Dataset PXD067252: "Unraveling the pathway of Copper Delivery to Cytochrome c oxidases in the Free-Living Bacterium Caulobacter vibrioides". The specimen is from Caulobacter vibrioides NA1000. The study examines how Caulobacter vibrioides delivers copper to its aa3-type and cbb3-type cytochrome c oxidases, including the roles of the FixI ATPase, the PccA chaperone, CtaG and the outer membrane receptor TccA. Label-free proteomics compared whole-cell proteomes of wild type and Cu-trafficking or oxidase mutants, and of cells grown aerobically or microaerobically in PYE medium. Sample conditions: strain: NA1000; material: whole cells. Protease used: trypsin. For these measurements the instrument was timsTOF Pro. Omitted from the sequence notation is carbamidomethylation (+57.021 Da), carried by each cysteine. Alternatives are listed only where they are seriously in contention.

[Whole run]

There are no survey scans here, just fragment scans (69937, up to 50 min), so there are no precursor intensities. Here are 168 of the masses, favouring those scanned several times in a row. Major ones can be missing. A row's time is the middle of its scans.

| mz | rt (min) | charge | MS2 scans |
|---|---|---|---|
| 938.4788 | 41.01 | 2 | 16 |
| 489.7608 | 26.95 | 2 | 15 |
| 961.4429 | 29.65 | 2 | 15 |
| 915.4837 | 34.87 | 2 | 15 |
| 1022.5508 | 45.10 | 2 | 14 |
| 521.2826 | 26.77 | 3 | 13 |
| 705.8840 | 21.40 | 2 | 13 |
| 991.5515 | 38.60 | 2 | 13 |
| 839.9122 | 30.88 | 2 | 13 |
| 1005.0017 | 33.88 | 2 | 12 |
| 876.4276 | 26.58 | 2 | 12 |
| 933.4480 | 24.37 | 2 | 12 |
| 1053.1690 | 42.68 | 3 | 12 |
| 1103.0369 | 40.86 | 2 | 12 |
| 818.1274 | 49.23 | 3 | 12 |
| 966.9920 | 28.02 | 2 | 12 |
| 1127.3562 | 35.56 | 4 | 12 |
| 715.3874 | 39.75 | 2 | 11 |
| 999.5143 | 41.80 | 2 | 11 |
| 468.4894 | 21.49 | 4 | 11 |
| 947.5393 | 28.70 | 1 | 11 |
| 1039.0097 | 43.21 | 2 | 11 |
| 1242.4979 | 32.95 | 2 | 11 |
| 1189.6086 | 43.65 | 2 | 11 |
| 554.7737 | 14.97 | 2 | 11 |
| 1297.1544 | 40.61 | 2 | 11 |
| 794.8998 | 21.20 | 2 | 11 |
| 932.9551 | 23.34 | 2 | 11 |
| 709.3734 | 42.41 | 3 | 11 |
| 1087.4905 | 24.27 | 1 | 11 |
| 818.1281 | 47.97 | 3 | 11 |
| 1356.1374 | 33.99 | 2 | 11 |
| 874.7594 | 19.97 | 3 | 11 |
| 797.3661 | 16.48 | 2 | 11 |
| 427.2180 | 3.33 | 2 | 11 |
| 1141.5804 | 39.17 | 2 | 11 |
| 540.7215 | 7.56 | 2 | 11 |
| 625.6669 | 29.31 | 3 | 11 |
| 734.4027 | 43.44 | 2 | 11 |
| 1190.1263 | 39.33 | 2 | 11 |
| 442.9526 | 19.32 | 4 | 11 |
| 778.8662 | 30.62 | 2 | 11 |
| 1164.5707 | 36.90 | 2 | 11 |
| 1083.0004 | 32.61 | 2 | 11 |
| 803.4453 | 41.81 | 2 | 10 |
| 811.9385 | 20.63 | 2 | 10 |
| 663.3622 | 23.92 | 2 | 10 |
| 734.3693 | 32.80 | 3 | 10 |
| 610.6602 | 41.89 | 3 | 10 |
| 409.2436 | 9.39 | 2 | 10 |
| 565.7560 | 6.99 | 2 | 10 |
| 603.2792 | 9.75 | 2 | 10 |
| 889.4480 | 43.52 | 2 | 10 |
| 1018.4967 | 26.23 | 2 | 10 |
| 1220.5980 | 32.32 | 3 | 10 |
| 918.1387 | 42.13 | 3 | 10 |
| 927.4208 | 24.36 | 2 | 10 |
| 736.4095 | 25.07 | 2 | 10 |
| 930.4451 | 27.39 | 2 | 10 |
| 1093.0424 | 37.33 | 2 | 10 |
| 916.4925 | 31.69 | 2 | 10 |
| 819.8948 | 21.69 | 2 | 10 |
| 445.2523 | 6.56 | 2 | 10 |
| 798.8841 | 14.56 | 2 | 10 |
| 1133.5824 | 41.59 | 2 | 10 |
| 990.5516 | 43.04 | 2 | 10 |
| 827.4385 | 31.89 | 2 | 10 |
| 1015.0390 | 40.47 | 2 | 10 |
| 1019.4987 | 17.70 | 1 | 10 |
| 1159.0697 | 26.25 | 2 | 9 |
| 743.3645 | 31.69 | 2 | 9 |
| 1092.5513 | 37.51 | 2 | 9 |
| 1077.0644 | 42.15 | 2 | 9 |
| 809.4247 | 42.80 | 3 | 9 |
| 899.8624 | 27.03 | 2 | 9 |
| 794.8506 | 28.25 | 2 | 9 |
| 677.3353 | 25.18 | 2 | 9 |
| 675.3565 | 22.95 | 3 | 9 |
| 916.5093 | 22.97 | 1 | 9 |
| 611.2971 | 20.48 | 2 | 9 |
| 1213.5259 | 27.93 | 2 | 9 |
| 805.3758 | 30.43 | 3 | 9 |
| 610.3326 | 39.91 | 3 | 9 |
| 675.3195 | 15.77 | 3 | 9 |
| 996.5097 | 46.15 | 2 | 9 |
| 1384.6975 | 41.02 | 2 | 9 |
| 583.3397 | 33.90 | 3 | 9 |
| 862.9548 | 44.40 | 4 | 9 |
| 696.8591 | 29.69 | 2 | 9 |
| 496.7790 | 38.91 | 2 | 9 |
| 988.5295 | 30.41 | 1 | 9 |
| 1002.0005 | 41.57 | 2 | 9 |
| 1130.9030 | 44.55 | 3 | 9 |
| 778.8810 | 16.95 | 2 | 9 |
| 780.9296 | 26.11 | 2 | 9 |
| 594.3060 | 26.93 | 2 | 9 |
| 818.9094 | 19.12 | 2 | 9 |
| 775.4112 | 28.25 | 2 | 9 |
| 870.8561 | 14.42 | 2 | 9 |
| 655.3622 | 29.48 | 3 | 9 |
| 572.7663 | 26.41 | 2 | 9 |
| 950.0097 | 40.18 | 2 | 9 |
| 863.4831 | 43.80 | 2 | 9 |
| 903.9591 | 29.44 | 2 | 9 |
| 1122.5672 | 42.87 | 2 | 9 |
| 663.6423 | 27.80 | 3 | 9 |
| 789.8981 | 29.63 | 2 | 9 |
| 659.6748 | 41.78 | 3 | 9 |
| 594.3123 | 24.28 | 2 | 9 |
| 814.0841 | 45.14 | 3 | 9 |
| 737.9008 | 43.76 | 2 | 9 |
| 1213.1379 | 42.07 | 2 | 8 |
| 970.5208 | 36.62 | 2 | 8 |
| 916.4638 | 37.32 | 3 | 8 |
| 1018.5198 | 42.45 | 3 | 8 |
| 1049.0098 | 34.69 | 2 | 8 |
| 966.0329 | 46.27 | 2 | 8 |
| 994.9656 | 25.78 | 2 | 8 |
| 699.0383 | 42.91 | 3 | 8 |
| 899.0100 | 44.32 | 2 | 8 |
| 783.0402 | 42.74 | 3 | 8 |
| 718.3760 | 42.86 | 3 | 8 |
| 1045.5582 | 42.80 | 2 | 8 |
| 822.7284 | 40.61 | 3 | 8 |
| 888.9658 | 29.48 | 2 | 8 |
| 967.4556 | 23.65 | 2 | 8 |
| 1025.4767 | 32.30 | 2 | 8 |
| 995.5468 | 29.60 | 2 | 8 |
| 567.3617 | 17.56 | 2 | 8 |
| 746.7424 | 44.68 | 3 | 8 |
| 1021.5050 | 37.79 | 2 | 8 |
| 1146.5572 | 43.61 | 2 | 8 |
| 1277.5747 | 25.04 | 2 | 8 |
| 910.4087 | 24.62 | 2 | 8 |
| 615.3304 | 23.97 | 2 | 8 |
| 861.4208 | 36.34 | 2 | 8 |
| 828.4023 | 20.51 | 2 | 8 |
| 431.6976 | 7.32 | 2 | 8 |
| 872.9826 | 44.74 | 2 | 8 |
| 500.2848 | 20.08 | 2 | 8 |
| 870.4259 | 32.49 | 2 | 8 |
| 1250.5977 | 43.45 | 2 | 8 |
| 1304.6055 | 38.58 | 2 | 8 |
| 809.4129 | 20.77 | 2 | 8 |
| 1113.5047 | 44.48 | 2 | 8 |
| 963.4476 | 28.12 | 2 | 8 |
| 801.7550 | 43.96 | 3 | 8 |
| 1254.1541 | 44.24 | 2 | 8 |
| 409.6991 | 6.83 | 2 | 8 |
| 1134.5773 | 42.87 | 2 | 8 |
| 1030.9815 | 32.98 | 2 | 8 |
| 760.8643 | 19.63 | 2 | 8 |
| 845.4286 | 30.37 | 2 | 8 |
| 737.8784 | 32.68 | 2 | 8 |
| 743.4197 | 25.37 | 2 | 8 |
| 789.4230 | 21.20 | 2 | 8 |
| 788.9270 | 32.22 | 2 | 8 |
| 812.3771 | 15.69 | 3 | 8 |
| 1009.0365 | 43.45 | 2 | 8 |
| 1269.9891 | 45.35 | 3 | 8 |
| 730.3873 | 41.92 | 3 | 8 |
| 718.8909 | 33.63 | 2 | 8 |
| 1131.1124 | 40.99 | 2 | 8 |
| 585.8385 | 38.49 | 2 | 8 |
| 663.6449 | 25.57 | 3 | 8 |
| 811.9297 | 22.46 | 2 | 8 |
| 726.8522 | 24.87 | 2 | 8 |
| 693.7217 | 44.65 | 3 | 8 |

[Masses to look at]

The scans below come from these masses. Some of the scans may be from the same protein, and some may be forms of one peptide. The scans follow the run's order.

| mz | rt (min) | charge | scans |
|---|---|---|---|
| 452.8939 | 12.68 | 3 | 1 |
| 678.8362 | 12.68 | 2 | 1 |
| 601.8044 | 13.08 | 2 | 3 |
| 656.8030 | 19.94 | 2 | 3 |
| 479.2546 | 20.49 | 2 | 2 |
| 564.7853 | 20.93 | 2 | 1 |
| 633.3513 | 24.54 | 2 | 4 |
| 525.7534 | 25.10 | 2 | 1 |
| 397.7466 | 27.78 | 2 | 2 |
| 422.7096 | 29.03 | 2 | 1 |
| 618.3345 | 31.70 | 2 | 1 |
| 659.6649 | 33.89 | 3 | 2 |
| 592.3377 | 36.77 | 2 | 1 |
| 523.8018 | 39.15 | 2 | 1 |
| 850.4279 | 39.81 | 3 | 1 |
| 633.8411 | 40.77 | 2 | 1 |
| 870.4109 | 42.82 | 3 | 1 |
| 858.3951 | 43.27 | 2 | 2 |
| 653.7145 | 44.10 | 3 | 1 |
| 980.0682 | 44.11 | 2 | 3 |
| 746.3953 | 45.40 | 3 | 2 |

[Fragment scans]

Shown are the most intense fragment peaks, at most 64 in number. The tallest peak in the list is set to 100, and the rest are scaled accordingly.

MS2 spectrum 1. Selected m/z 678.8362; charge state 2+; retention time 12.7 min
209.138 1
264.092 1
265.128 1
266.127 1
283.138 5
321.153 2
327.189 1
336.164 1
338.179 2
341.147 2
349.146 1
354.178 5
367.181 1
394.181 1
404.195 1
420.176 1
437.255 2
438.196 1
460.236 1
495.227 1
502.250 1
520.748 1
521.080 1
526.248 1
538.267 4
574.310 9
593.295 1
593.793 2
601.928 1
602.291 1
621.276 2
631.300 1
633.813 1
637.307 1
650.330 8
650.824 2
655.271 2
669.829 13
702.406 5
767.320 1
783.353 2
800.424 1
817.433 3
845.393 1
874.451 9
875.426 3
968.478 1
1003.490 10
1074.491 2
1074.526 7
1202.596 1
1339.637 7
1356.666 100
Top candidate: GPQAEGDKHVYR [99%]
From: Tat pathway signal sequence domain protein (CCNA_03909, A0A0H3ID02)
Assignments: b3-18 (265.128), b3 (283.138), y2-17 (321.153), b4-18 (336.164), y2 (338.179), b4 (354.178), y3 (437.255), y8^2 (502.250), y4 (574.310), y10-17^2 (593.295), y11^2 (650.330), b7 (655.271), precursor-18^2 (669.829), y5 (702.406), b8 (783.353), y6 (817.433), y7 (874.451), y8 (1003.490), y9 (1074.526), y10 (1202.596), precursor (1356.666)

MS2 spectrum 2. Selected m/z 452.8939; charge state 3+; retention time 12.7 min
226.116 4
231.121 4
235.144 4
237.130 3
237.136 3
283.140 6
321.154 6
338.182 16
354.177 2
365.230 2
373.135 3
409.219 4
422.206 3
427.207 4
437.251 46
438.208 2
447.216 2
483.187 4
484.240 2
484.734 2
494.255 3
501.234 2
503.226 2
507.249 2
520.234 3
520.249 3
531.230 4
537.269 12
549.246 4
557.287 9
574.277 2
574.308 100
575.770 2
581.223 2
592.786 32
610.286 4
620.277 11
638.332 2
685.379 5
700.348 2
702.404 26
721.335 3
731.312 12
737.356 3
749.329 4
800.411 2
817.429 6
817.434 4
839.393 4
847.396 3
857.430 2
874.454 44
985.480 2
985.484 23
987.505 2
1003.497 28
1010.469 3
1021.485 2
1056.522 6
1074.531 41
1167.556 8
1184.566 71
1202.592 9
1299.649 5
Same neutral mass as scan 1, at another charge and at about the same time. Shared peaks include that scan's y3, y4, y5, y6, y7, y8, y9 and y10.
Top candidate: GPQAEGDKHVYR [99%]
From: Tat pathway signal sequence domain protein (CCNA_03909, A0A0H3ID02)
Assignments: int(PQ) (226.116), int(HV) (237.136), b3 (283.140), y2-17 (321.154), y2 (338.182), b4 (354.177), int(KHV) (365.230), int(AEGD) (373.135), y6^2 (409.219), y3 (437.251), int(GDKH) (438.208), precursor-17^3 (447.216), y4-17 (557.287), y4 (574.308), y5-17 (685.379), y5 (702.404), y6-17 (800.411), y6 (817.434), y7-17 (857.430), y7 (874.454), y8-18 (985.484), y8 (1003.497), y9-18 (1056.522), y9 (1074.531), y10 (1202.592), y11 (1299.649)

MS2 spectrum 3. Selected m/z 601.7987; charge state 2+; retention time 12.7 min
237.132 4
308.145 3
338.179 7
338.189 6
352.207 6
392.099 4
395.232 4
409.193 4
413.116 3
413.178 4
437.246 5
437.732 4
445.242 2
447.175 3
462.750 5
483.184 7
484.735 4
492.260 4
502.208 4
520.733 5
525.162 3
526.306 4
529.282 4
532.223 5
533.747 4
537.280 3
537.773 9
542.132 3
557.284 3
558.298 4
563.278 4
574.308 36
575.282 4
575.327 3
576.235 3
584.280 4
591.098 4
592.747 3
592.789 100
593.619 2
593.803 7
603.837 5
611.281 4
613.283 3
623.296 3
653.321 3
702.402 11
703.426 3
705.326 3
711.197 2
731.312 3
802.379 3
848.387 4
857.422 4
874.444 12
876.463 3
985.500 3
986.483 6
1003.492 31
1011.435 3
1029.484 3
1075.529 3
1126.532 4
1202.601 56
Relative to scan 1, the neutral mass is about 154.07 Da lighter. Recurring here: that scan's y2, y3, y4, y5, y7 and y8.
Top candidate: QAEGDKHVYR [99%]
From: Tat pathway signal sequence domain protein (CCNA_03909, A0A0H3ID02)
Assignments: int(HV) (237.132), y2 (338.179), y3 (437.246), y7^2 (437.732), b5-18 (483.184), y9^2 (537.773), y4-17 (557.284), y4 (574.308), precursor-18^2 (592.789), b6-18 (611.281), y5 (702.402), b8-17 (848.387), y7-17 (857.422), y7 (874.444), y8-18 (985.500), y8-17 (986.483), y8 (1003.492), b9-17 (1011.435)

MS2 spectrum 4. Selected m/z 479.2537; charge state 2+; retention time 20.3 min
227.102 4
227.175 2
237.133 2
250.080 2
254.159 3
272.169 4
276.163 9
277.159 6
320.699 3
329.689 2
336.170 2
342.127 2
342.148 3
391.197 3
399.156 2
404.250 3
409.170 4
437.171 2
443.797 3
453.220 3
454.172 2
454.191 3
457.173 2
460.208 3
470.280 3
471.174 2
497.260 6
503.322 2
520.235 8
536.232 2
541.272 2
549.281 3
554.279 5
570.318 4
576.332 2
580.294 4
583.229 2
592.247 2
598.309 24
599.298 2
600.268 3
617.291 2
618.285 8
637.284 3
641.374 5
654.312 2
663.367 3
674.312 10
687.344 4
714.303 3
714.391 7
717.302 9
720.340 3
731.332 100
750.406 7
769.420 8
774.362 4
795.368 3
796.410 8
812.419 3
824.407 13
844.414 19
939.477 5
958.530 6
Top candidate: ILGGPEDTR [99%]
From: ADP-heptose--LPS heptosyltransferase (CCNA_00390, A0A0H3C4G4)
Assignments: int(PE) (227.102), b2 (227.175), y2 (276.163), int(PED) (342.127), y3 (391.197), y4 (520.235), y5-17 (600.268), y5 (617.291), y6 (674.312), y7-17 (714.303), y7 (731.332), y8 (844.414)

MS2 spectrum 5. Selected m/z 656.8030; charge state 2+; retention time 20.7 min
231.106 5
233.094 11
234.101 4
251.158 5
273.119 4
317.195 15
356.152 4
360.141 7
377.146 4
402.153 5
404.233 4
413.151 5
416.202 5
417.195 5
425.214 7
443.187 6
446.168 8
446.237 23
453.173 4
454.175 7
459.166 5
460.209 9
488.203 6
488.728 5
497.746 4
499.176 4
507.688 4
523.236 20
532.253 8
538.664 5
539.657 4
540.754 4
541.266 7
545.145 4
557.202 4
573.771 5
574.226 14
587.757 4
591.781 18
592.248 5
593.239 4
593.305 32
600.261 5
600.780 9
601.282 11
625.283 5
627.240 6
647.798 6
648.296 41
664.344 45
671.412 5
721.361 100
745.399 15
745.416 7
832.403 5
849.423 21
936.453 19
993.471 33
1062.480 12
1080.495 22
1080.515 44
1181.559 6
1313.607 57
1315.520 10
Top candidate: MTSGSQGAFEAAR [99%]
From: Glutamate 5-kinase (proB, B8GYI6)
Assignments: b2 (233.094), int(GSQ) (273.119), y3 (317.195), b4 (377.146), y8-18^2 (416.202), y8^2 (425.214), b5-18 (446.168), y4 (446.237), y9-17^2 (460.209), y10-17^2 (488.728), y11-17^2 (532.253), y11^2 (540.754), b6-18 (574.226), b6 (592.248), y5 (593.305), precursor-18^2 (647.798), precursor-17^2 (648.296), y6 (664.344), y7 (721.361), y8-17 (832.403), y8 (849.423), y9 (936.453), y10 (993.471), y11-18 (1062.480), y11 (1080.515), y12 (1181.559)

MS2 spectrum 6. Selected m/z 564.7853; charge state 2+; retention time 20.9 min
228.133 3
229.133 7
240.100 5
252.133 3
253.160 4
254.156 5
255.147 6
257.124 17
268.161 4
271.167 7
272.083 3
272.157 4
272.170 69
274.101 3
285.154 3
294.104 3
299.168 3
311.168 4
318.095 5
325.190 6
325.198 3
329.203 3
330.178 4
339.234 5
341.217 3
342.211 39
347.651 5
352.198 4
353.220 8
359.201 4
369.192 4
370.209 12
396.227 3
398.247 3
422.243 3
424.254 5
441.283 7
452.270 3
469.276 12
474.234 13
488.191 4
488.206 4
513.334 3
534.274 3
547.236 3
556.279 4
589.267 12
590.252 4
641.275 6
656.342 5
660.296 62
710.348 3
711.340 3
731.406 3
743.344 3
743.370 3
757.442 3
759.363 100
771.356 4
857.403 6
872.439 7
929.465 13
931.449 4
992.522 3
Top candidate: AGAGIVADSDPR [99%]
From: Para-aminobenzoate synthetase component I (CCNA_03048, A0A0H3CAL9)
Assignments: y2-17 (255.147), b4 (257.124), y2 (272.170), int(ADS) (274.101), int(DSD) (318.095), int(AGIV) (341.217), a5 (342.211), b5-18 (352.198), y3-18 (369.192), b5 (370.209), a6 (441.283), b6 (469.276), y4 (474.234), precursor-17^2 (556.279), y5 (589.267), y6 (660.296), y7 (759.363), b10 (857.403), y8 (872.439), y9 (929.465)

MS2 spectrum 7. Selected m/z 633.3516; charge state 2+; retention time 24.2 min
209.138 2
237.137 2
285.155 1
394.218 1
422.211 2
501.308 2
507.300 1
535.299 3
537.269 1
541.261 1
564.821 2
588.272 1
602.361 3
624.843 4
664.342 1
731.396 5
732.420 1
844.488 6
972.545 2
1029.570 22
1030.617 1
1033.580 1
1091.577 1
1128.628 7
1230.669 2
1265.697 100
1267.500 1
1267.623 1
Top candidate: HVGQIETAAALR [99%]
From: Histidine ammonia-lyase (hutH, B8H2S1)
Assignments: a2 (209.138), b2 (237.137), int(VGQ) (285.155), a4 (394.218), b4 (422.211), y5 (501.308), a5 (507.300), b5 (535.299), y11^2 (564.821), y6 (602.361), precursor-17^2 (624.843), b6 (664.342), y7 (731.396), y8 (844.488), y9 (972.545), y10 (1029.570), b11 (1091.577), y11 (1128.628), precursor (1265.697)

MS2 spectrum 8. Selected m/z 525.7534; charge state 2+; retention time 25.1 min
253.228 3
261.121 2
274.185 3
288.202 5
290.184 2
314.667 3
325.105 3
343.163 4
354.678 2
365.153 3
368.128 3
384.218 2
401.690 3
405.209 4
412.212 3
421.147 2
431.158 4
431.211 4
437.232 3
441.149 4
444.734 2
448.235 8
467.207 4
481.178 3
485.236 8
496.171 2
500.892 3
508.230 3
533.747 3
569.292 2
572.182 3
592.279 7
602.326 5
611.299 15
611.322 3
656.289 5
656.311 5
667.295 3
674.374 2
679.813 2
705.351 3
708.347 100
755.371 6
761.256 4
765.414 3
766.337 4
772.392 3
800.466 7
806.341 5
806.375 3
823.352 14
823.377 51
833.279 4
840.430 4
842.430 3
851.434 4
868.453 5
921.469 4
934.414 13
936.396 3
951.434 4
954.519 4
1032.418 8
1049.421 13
Top candidate: VQDPYCLR [99%]
From: Histidine ammonia-lyase (hutH, B8H2S1)
Assignments: int(PY) (261.121), y2 (288.202), b3 (343.163), y5^2 (354.678), y3-17 (431.211), y3 (448.235), y7-18^2 (467.207), y4 (611.299), y5 (708.347), y6-17 (806.341), y6 (823.377), y7-17 (934.414), y7 (951.434)

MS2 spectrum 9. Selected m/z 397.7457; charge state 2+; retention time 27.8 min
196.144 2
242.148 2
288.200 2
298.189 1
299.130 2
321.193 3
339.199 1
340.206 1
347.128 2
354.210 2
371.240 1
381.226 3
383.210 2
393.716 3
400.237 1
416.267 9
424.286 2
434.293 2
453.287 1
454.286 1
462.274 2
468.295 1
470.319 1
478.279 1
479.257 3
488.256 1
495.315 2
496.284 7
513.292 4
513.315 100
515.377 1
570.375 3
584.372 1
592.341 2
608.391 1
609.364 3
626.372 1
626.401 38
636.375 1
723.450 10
Top candidate: APLPQLR [90%]
From: Tat pathway signal sequence domain protein (CCNA_03909, A0A0H3ID02)
Assignments: int(QL) (242.148), y2 (288.200), y3 (416.267), y4-17 (496.284), y4 (513.315), y5-17 (609.364), y5 (626.401), y6 (723.450)

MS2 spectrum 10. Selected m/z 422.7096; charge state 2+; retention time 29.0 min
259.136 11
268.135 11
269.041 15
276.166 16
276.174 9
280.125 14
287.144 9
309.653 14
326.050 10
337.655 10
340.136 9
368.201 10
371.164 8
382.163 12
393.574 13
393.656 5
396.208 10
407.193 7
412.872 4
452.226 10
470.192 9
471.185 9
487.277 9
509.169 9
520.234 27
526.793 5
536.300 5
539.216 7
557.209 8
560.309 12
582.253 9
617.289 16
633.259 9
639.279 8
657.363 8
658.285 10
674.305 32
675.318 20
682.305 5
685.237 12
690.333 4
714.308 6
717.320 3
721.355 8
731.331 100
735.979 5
Compared with scan 4, the neutral mass is about 113.09 Da lighter. Shared peaks include that scan's y2, y4, y5, y6 and y7.
Top candidate: LGGPEDTR [99%]
From: ADP-heptose--LPS heptosyltransferase (CCNA_00390, A0A0H3C4G4)
Assignments: y2-17 (259.136), y2 (276.166), y6^2 (337.655), y4 (520.234), y5 (617.289), y6 (674.305), y7-17 (714.308), y7 (731.331)

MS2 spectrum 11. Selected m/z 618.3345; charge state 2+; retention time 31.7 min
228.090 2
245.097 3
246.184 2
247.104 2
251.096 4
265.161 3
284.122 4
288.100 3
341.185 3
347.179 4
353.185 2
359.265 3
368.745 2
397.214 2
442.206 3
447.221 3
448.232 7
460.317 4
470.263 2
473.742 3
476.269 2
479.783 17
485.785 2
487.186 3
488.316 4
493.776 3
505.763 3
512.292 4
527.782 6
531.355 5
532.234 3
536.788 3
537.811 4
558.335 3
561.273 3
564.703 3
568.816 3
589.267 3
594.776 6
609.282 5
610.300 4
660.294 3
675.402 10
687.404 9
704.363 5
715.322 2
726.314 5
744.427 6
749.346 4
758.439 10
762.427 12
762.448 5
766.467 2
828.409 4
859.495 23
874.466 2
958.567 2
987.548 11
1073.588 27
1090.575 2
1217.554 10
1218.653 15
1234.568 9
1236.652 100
Top candidate: FTQTAAQLLDK [90%]
From: ADP-heptose--LPS heptosyltransferase (CCNA_00390, A0A0H3C4G4)
Assignments: y4 (488.316), b5-17 (532.234), y6 (687.404), y7 (758.439), y8 (859.495), y9 (987.548)

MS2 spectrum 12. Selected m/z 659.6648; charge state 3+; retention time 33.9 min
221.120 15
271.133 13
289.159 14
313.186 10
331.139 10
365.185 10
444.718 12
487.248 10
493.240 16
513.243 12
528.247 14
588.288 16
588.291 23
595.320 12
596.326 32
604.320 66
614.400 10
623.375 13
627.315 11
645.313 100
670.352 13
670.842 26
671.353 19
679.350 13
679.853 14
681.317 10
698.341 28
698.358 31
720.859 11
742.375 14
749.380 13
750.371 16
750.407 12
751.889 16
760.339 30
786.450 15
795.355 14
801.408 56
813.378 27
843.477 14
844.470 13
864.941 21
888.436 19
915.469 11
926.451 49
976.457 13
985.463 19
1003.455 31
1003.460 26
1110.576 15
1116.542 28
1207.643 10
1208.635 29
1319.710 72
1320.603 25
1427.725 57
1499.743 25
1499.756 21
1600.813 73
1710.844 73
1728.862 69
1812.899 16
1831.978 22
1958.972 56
Against scan 11, the neutral mass is about 741.32 Da heavier. Shifted by that mass: scan 11's y7 to 1499.756 (y15 here), y8 to 1600.813 (y16 here), y9 to 1728.862 (y17 here).
Top candidate: FTQTAAQLLDKDGPMAGGR [99%]
From: ADP-heptose--LPS heptosyltransferase (CCNA_00390, A0A0H3C4G4)
Assignments: y3 (289.159), int(AQL) (313.186), y9^2 (444.718), y6 (588.291), y7 (645.313), y13-18^2 (670.352), y13-17^2 (670.842), y13^2 (679.350), y13^2 13C (679.853), y15^2 (750.371), y8 (760.339), y17^2 (864.941), y9 (888.436), y18^2 (915.469), y10-18 (985.463), y10 (1003.460), y11 (1116.542), y15 (1499.756), y16 (1600.813), y17-18 (1710.844), y17 (1728.862), y18-17 (1812.899)

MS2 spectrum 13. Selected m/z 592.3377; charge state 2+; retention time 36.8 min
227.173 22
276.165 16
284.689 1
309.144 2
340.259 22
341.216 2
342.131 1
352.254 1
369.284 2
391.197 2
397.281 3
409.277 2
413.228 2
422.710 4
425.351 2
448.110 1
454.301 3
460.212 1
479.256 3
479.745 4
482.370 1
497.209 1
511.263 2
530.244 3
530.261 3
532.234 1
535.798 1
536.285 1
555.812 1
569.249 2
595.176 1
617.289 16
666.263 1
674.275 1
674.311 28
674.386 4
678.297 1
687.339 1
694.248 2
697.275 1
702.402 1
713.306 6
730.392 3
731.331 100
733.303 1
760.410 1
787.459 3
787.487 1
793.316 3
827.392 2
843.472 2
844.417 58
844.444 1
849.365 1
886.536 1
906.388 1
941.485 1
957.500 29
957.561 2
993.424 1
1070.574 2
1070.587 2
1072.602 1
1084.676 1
Relative to scan 4, this peptide measures about 226.17 Da heavier. The peaks in common include that scan's b2, y2, y3, y5, y6, y7 and y8.
Top candidate: LLILGGPEDTR [99%]
From: ADP-heptose--LPS heptosyltransferase (CCNA_00390, A0A0H3C4G4)
Assignments: b2 (227.173), y2 (276.165), y5^2 (309.144), b3 (340.259), int(ILGG) (341.216), int(PED) (342.131), y3 (391.197), int(LILG) (397.281), y8^2 (422.710), y9^2 (479.256), y10^2 (535.798), y5 (617.289), y6 (674.311), y7 (731.331), y8-17 (827.392), y8 (844.417), y9 (957.500), y10 (1070.587)

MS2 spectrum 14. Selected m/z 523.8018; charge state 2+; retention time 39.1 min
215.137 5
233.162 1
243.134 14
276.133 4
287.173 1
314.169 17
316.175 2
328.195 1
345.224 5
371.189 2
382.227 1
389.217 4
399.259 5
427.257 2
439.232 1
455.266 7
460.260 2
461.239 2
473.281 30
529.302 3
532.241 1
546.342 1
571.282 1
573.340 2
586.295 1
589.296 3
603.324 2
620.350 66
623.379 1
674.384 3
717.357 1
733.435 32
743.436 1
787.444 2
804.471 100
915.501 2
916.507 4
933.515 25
Top candidate: IEALFQLGR [99%]
From: Tat pathway signal sequence domain protein (CCNA_03909, A0A0H3ID02)
Assignments: a2 (215.137), b2 (243.134), int(FQ) (276.133), b3 (314.169), y3-17 (328.195), y3 (345.224), int(LFQ) (389.217), a4 (399.259), b4 (427.257), int(EALF) (461.239), y4 (473.281), y5-17 (603.324), y5 (620.350), y6 (733.435), y7-17 (787.444), y7 (804.471), y8-18 (915.501), y8 (933.515)

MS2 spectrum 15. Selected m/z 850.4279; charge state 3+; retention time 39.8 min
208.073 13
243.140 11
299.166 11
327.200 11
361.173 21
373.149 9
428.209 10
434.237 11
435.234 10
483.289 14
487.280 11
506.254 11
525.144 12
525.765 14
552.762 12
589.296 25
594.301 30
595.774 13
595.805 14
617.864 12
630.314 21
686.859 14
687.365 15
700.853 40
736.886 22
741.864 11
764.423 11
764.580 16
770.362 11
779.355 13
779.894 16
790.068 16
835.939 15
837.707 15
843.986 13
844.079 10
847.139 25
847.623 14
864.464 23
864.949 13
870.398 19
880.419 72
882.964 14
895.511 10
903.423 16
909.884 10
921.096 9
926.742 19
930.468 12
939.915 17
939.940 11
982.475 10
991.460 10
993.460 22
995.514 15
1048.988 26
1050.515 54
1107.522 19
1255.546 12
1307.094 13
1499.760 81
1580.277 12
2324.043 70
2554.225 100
Top candidate: LPSHPEGPPFQGGVVGLGAYELGDR [90%]
From: Para-aminobenzoate synthetase component I (CCNA_03048, A0A0H3CAL9)
Assignments: int(VGLG) (327.200), b4 (435.234), y10^2 (525.765), y5 (589.296), b11^2 (594.301), b14^2 (700.853), y15-18^2 (736.886), b15-17^2 (741.864), y8 (880.419), y10 (1050.515), b15 (1499.760)

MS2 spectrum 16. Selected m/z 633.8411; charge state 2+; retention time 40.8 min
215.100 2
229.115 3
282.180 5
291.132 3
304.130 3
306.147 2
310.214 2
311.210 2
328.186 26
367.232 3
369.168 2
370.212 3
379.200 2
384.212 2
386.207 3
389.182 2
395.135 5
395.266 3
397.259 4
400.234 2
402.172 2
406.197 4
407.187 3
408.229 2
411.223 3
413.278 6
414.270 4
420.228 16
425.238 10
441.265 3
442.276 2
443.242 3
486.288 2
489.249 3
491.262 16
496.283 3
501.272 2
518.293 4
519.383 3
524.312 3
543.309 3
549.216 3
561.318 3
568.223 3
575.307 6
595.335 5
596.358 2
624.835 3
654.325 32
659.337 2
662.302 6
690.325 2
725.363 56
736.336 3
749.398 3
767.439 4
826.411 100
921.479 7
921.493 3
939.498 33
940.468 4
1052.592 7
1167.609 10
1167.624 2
Top candidate: VDLLTAYACLK [99%]
From: ADP-heptose--LPS heptosyltransferase (CCNA_00390, A0A0H3C4G4)
Assignments: b2 (215.100), int(AYA) (306.147), b3 (328.186), int(YAC) (395.135), a4 (413.278), y3 (420.228), b4 (441.265), y4 (491.262), b5-18 (524.312), y10-18^2 (575.307), b6-18 (595.335), precursor-18^2 (624.835), y5 (654.325), y6 (725.363), y7 (826.411), y8-18 (921.479), y8 (939.498), y9 (1052.592), y10 (1167.609)

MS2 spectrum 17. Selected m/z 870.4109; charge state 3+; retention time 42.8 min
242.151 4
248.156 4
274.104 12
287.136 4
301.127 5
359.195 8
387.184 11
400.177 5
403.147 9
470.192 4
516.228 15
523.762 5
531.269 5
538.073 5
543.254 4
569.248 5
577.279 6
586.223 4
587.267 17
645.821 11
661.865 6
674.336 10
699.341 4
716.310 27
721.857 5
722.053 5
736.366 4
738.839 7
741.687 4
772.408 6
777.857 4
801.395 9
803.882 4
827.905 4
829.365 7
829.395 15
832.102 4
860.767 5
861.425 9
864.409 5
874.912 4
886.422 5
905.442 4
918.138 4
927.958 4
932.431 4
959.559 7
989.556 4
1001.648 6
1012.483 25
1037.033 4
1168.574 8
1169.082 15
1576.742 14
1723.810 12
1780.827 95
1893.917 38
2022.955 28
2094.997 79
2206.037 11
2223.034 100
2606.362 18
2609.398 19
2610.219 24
Top candidate: SDAIEAELGFTEGPMIHADDLAVAH [90%]
From: Glutamate 5-kinase (proB, B8GYI6)
Assignments: int(AVA) (242.151), b3 (274.104), a4 (359.195), b4 (387.184), b5 (516.228), y10^2 (531.269), b6 (587.267), b7 (716.310), a8 (801.395), b8 (829.395), precursor-18^3 (864.409), b9 (886.422), y22^2 (1168.574), y22^2 13C (1169.082), y15 (1576.742), y16 (1723.810), y17 (1780.827), y18 (1893.917), y19 (2022.955), y21 (2223.034)

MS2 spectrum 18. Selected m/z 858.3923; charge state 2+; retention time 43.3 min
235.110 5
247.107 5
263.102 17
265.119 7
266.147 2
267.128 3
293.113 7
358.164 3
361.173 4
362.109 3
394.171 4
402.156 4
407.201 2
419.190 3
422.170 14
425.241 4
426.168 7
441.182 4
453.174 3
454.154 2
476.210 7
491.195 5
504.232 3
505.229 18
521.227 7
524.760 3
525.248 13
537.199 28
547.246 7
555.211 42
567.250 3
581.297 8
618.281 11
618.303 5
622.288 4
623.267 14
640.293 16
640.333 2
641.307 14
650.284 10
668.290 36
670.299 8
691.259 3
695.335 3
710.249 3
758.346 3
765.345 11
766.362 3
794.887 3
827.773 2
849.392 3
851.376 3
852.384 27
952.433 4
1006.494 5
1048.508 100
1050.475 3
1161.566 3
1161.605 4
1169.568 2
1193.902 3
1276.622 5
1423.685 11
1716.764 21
Top candidate: EYFDLPVSFAAGEDR [90%]
From: Tat pathway signal sequence domain protein (CCNA_03909, A0A0H3ID02)
Assignments: int(SF) (235.110), int(FD) (263.102), a2 (265.119), b2 (293.113), y3-17 (402.156), y3 (419.190), b3-18 (422.170), int(DLPV) (425.241), int(YFD) (426.168), y4 (476.210), y10^2 (524.760), b4-18 (537.199), y5 (547.246), b4 (555.211), y11^2 (581.297), y6 (618.281), b5-18 (650.284), b5 (668.290), b6 (765.345), precursor-18^2 (849.392), y8 (852.384), y10 (1048.508), y11 (1161.605), b10 (1169.568), y12 (1276.622), y13 (1423.685)

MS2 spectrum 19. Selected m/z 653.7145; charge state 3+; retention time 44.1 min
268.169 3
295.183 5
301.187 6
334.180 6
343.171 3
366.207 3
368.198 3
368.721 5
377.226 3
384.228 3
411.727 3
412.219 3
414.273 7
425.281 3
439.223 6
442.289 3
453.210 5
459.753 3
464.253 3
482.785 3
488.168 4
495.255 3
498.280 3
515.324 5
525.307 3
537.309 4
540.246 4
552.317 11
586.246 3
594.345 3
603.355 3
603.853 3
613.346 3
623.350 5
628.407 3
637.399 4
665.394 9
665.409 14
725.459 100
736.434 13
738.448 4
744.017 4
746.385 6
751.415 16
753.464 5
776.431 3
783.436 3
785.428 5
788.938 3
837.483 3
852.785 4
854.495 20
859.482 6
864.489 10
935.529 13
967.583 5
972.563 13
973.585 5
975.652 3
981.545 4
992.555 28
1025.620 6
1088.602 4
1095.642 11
Top candidate: LPAAQALAQAGLEPLTLGPK [99%]
From: Histidine ammonia-lyase (hutH, B8H2S1)
Assignments: y3 (301.187), int(AQAL) (384.228), y4 (414.273), b5-17 (464.253), y5 (515.324), b6 (552.317), y12-18^2 (603.355), y12-18^2 13C (603.853), y6 (628.407), b7 (665.394), y7 (725.459), b8 (736.434), y8-17 (837.483), y8 (854.495), b9 (864.489), b10 (935.529), y9 (967.583), b11 (992.555), b12-17 (1088.602), y11 (1095.642)

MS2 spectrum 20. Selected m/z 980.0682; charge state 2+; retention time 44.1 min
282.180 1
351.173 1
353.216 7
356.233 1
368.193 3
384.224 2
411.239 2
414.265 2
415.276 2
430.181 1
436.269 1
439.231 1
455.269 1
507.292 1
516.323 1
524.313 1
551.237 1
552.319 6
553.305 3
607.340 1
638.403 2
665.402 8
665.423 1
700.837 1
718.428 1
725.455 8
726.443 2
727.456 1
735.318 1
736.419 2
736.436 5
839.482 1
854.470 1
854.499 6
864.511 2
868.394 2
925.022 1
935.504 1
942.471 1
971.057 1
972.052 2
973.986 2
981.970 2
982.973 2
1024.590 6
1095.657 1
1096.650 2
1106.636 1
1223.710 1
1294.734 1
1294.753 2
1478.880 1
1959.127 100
Same neutral mass as scan 19, at another charge and at about the same time. The peaks in common include that scan's b6, b7, b8, y4, y7, y8 and y11.
Top candidate: LPAAQALAQAGLEPLTLGPK [99%]
From: Histidine ammonia-lyase (hutH, B8H2S1)
Assignments: b3 (282.180), b4 (353.216), int(PAAQ) (368.193), int(AQAL) (384.224), y4 (414.265), int(PAAQA) (439.231), b6 (552.319), b7 (665.402), b8-18 (718.428), y7 (725.455), b8 (736.436), y17^2 (839.482), y8 (854.499), b9 (864.511), precursor-18^2 (971.057), y10 (1024.590), y11 (1095.657), y12 (1223.710), y13 (1294.734), y15 (1478.880), precursor (1959.127)

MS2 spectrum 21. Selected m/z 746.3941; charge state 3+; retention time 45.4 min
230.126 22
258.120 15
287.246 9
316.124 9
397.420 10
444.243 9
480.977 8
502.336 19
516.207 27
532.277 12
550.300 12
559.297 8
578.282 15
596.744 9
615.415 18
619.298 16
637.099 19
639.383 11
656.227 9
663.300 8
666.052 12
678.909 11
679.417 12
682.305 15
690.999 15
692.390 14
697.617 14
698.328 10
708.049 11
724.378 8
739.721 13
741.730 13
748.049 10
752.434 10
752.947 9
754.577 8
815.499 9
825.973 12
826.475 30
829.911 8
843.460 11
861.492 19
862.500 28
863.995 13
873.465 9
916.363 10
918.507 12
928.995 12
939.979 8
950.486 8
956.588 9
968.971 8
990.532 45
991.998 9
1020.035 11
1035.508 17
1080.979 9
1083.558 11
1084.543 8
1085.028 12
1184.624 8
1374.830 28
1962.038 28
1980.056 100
Top candidate: AWEEAFEPHGIGVAQILLTR [99%]
From: Glutamate 5-kinase (proB, B8GYI6)
Assignments: a2 (230.126), b2 (258.120), y4 (502.336), b4 (516.207), y5 (615.415), y12^2 (639.383), y13-18^2 (678.909), y13-18^2 13C (679.417), y14^2 (752.434), y15^2 (825.973), y16^2 (861.492), y18^2 (990.532), y19^2 (1083.558), y13 (1374.830), b18 (1962.038), y18 (1980.056)

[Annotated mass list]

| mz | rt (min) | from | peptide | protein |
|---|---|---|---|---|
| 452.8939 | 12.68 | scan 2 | GPQAEGDKHVYR | Tat pathway signal sequence domain protein (A0A0H3ID02) |
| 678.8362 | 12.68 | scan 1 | GPQAEGDKHVYR | Tat pathway signal sequence domain protein (A0A0H3ID02) |
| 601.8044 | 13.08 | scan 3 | QAEGDKHVYR | Tat pathway signal sequence domain protein (A0A0H3ID02) |
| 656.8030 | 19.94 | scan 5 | MTSGSQGAFEAAR | proB |
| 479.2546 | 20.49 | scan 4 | ILGGPEDTR | ADP-heptose--LPS heptosyltransferase (A0A0H3C4G4) |
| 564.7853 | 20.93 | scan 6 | AGAGIVADSDPR | Para-aminobenzoate synthetase component I (A0A0H3CAL9) |
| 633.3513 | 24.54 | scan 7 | HVGQIETAAALR | hutH |
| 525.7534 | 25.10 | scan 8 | VQDPYCLR | hutH |
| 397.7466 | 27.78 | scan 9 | APLPQLR | Tat pathway signal sequence domain protein (A0A0H3ID02) |
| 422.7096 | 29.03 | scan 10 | LGGPEDTR | ADP-heptose--LPS heptosyltransferase (A0A0H3C4G4) |
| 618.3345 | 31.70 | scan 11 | FTQTAAQLLDK | ADP-heptose--LPS heptosyltransferase (A0A0H3C4G4) |
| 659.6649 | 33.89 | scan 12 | FTQTAAQLLDKDGPMAGGR | ADP-heptose--LPS heptosyltransferase (A0A0H3C4G4) |
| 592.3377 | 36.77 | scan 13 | LLILGGPEDTR | ADP-heptose--LPS heptosyltransferase (A0A0H3C4G4) |
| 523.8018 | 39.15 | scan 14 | IEALFQLGR | Tat pathway signal sequence domain protein (A0A0H3ID02) |
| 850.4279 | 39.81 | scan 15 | LPSHPEGPPFQGGVVGLGAYELGDR | Para-aminobenzoate synthetase component I (A0A0H3CAL9) |
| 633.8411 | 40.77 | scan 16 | VDLLTAYACLK | ADP-heptose--LPS heptosyltransferase (A0A0H3C4G4) |
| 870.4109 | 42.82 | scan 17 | SDAIEAELGFTEGPMIHADDLAVAH | proB |
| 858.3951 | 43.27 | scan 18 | EYFDLPVSFAAGEDR | Tat pathway signal sequence domain protein (A0A0H3ID02) |
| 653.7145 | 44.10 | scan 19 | LPAAQALAQAGLEPLTLGPK | hutH |
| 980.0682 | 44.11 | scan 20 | LPAAQALAQAGLEPLTLGPK | hutH |
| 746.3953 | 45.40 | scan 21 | AWEEAFEPHGIGVAQILLTR | proB |

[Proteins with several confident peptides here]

- Scans 1, 2, 3, 9, 14 and 18: 5 peptides of Tat pathway signal sequence domain protein (CCNA_03909, A0A0H3ID02). These scans cover residues 55-61, 116-136 and 152-166 of its 240 residues.
- Scans 4, 10, 11, 12, 13 and 16: 6 peptides of ADP-heptose--LPS heptosyltransferase (CCNA_00390, A0A0H3C4G4). These scans cover residues 179-208 and 229-239 of its 404 residues.
- Scans 5, 17 and 21: 3 peptides of Glutamate 5-kinase (proB, B8GYI6). These scans cover residues 1-13, 95-114 and 353-377 of its 377 residues.
- Scans 6 and 15: 2 peptides of Para-aminobenzoate synthetase component I (CCNA_03048, A0A0H3CAL9). These scans cover residues 153-177 and 494-505 of its 524 residues.
- Scans 7, 8, 19 and 20: 3 peptides of Histidine ammonia-lyase (hutH, B8H2S1). These scans cover residues 173-192, 250-261 and 280-287 of its 513 residues.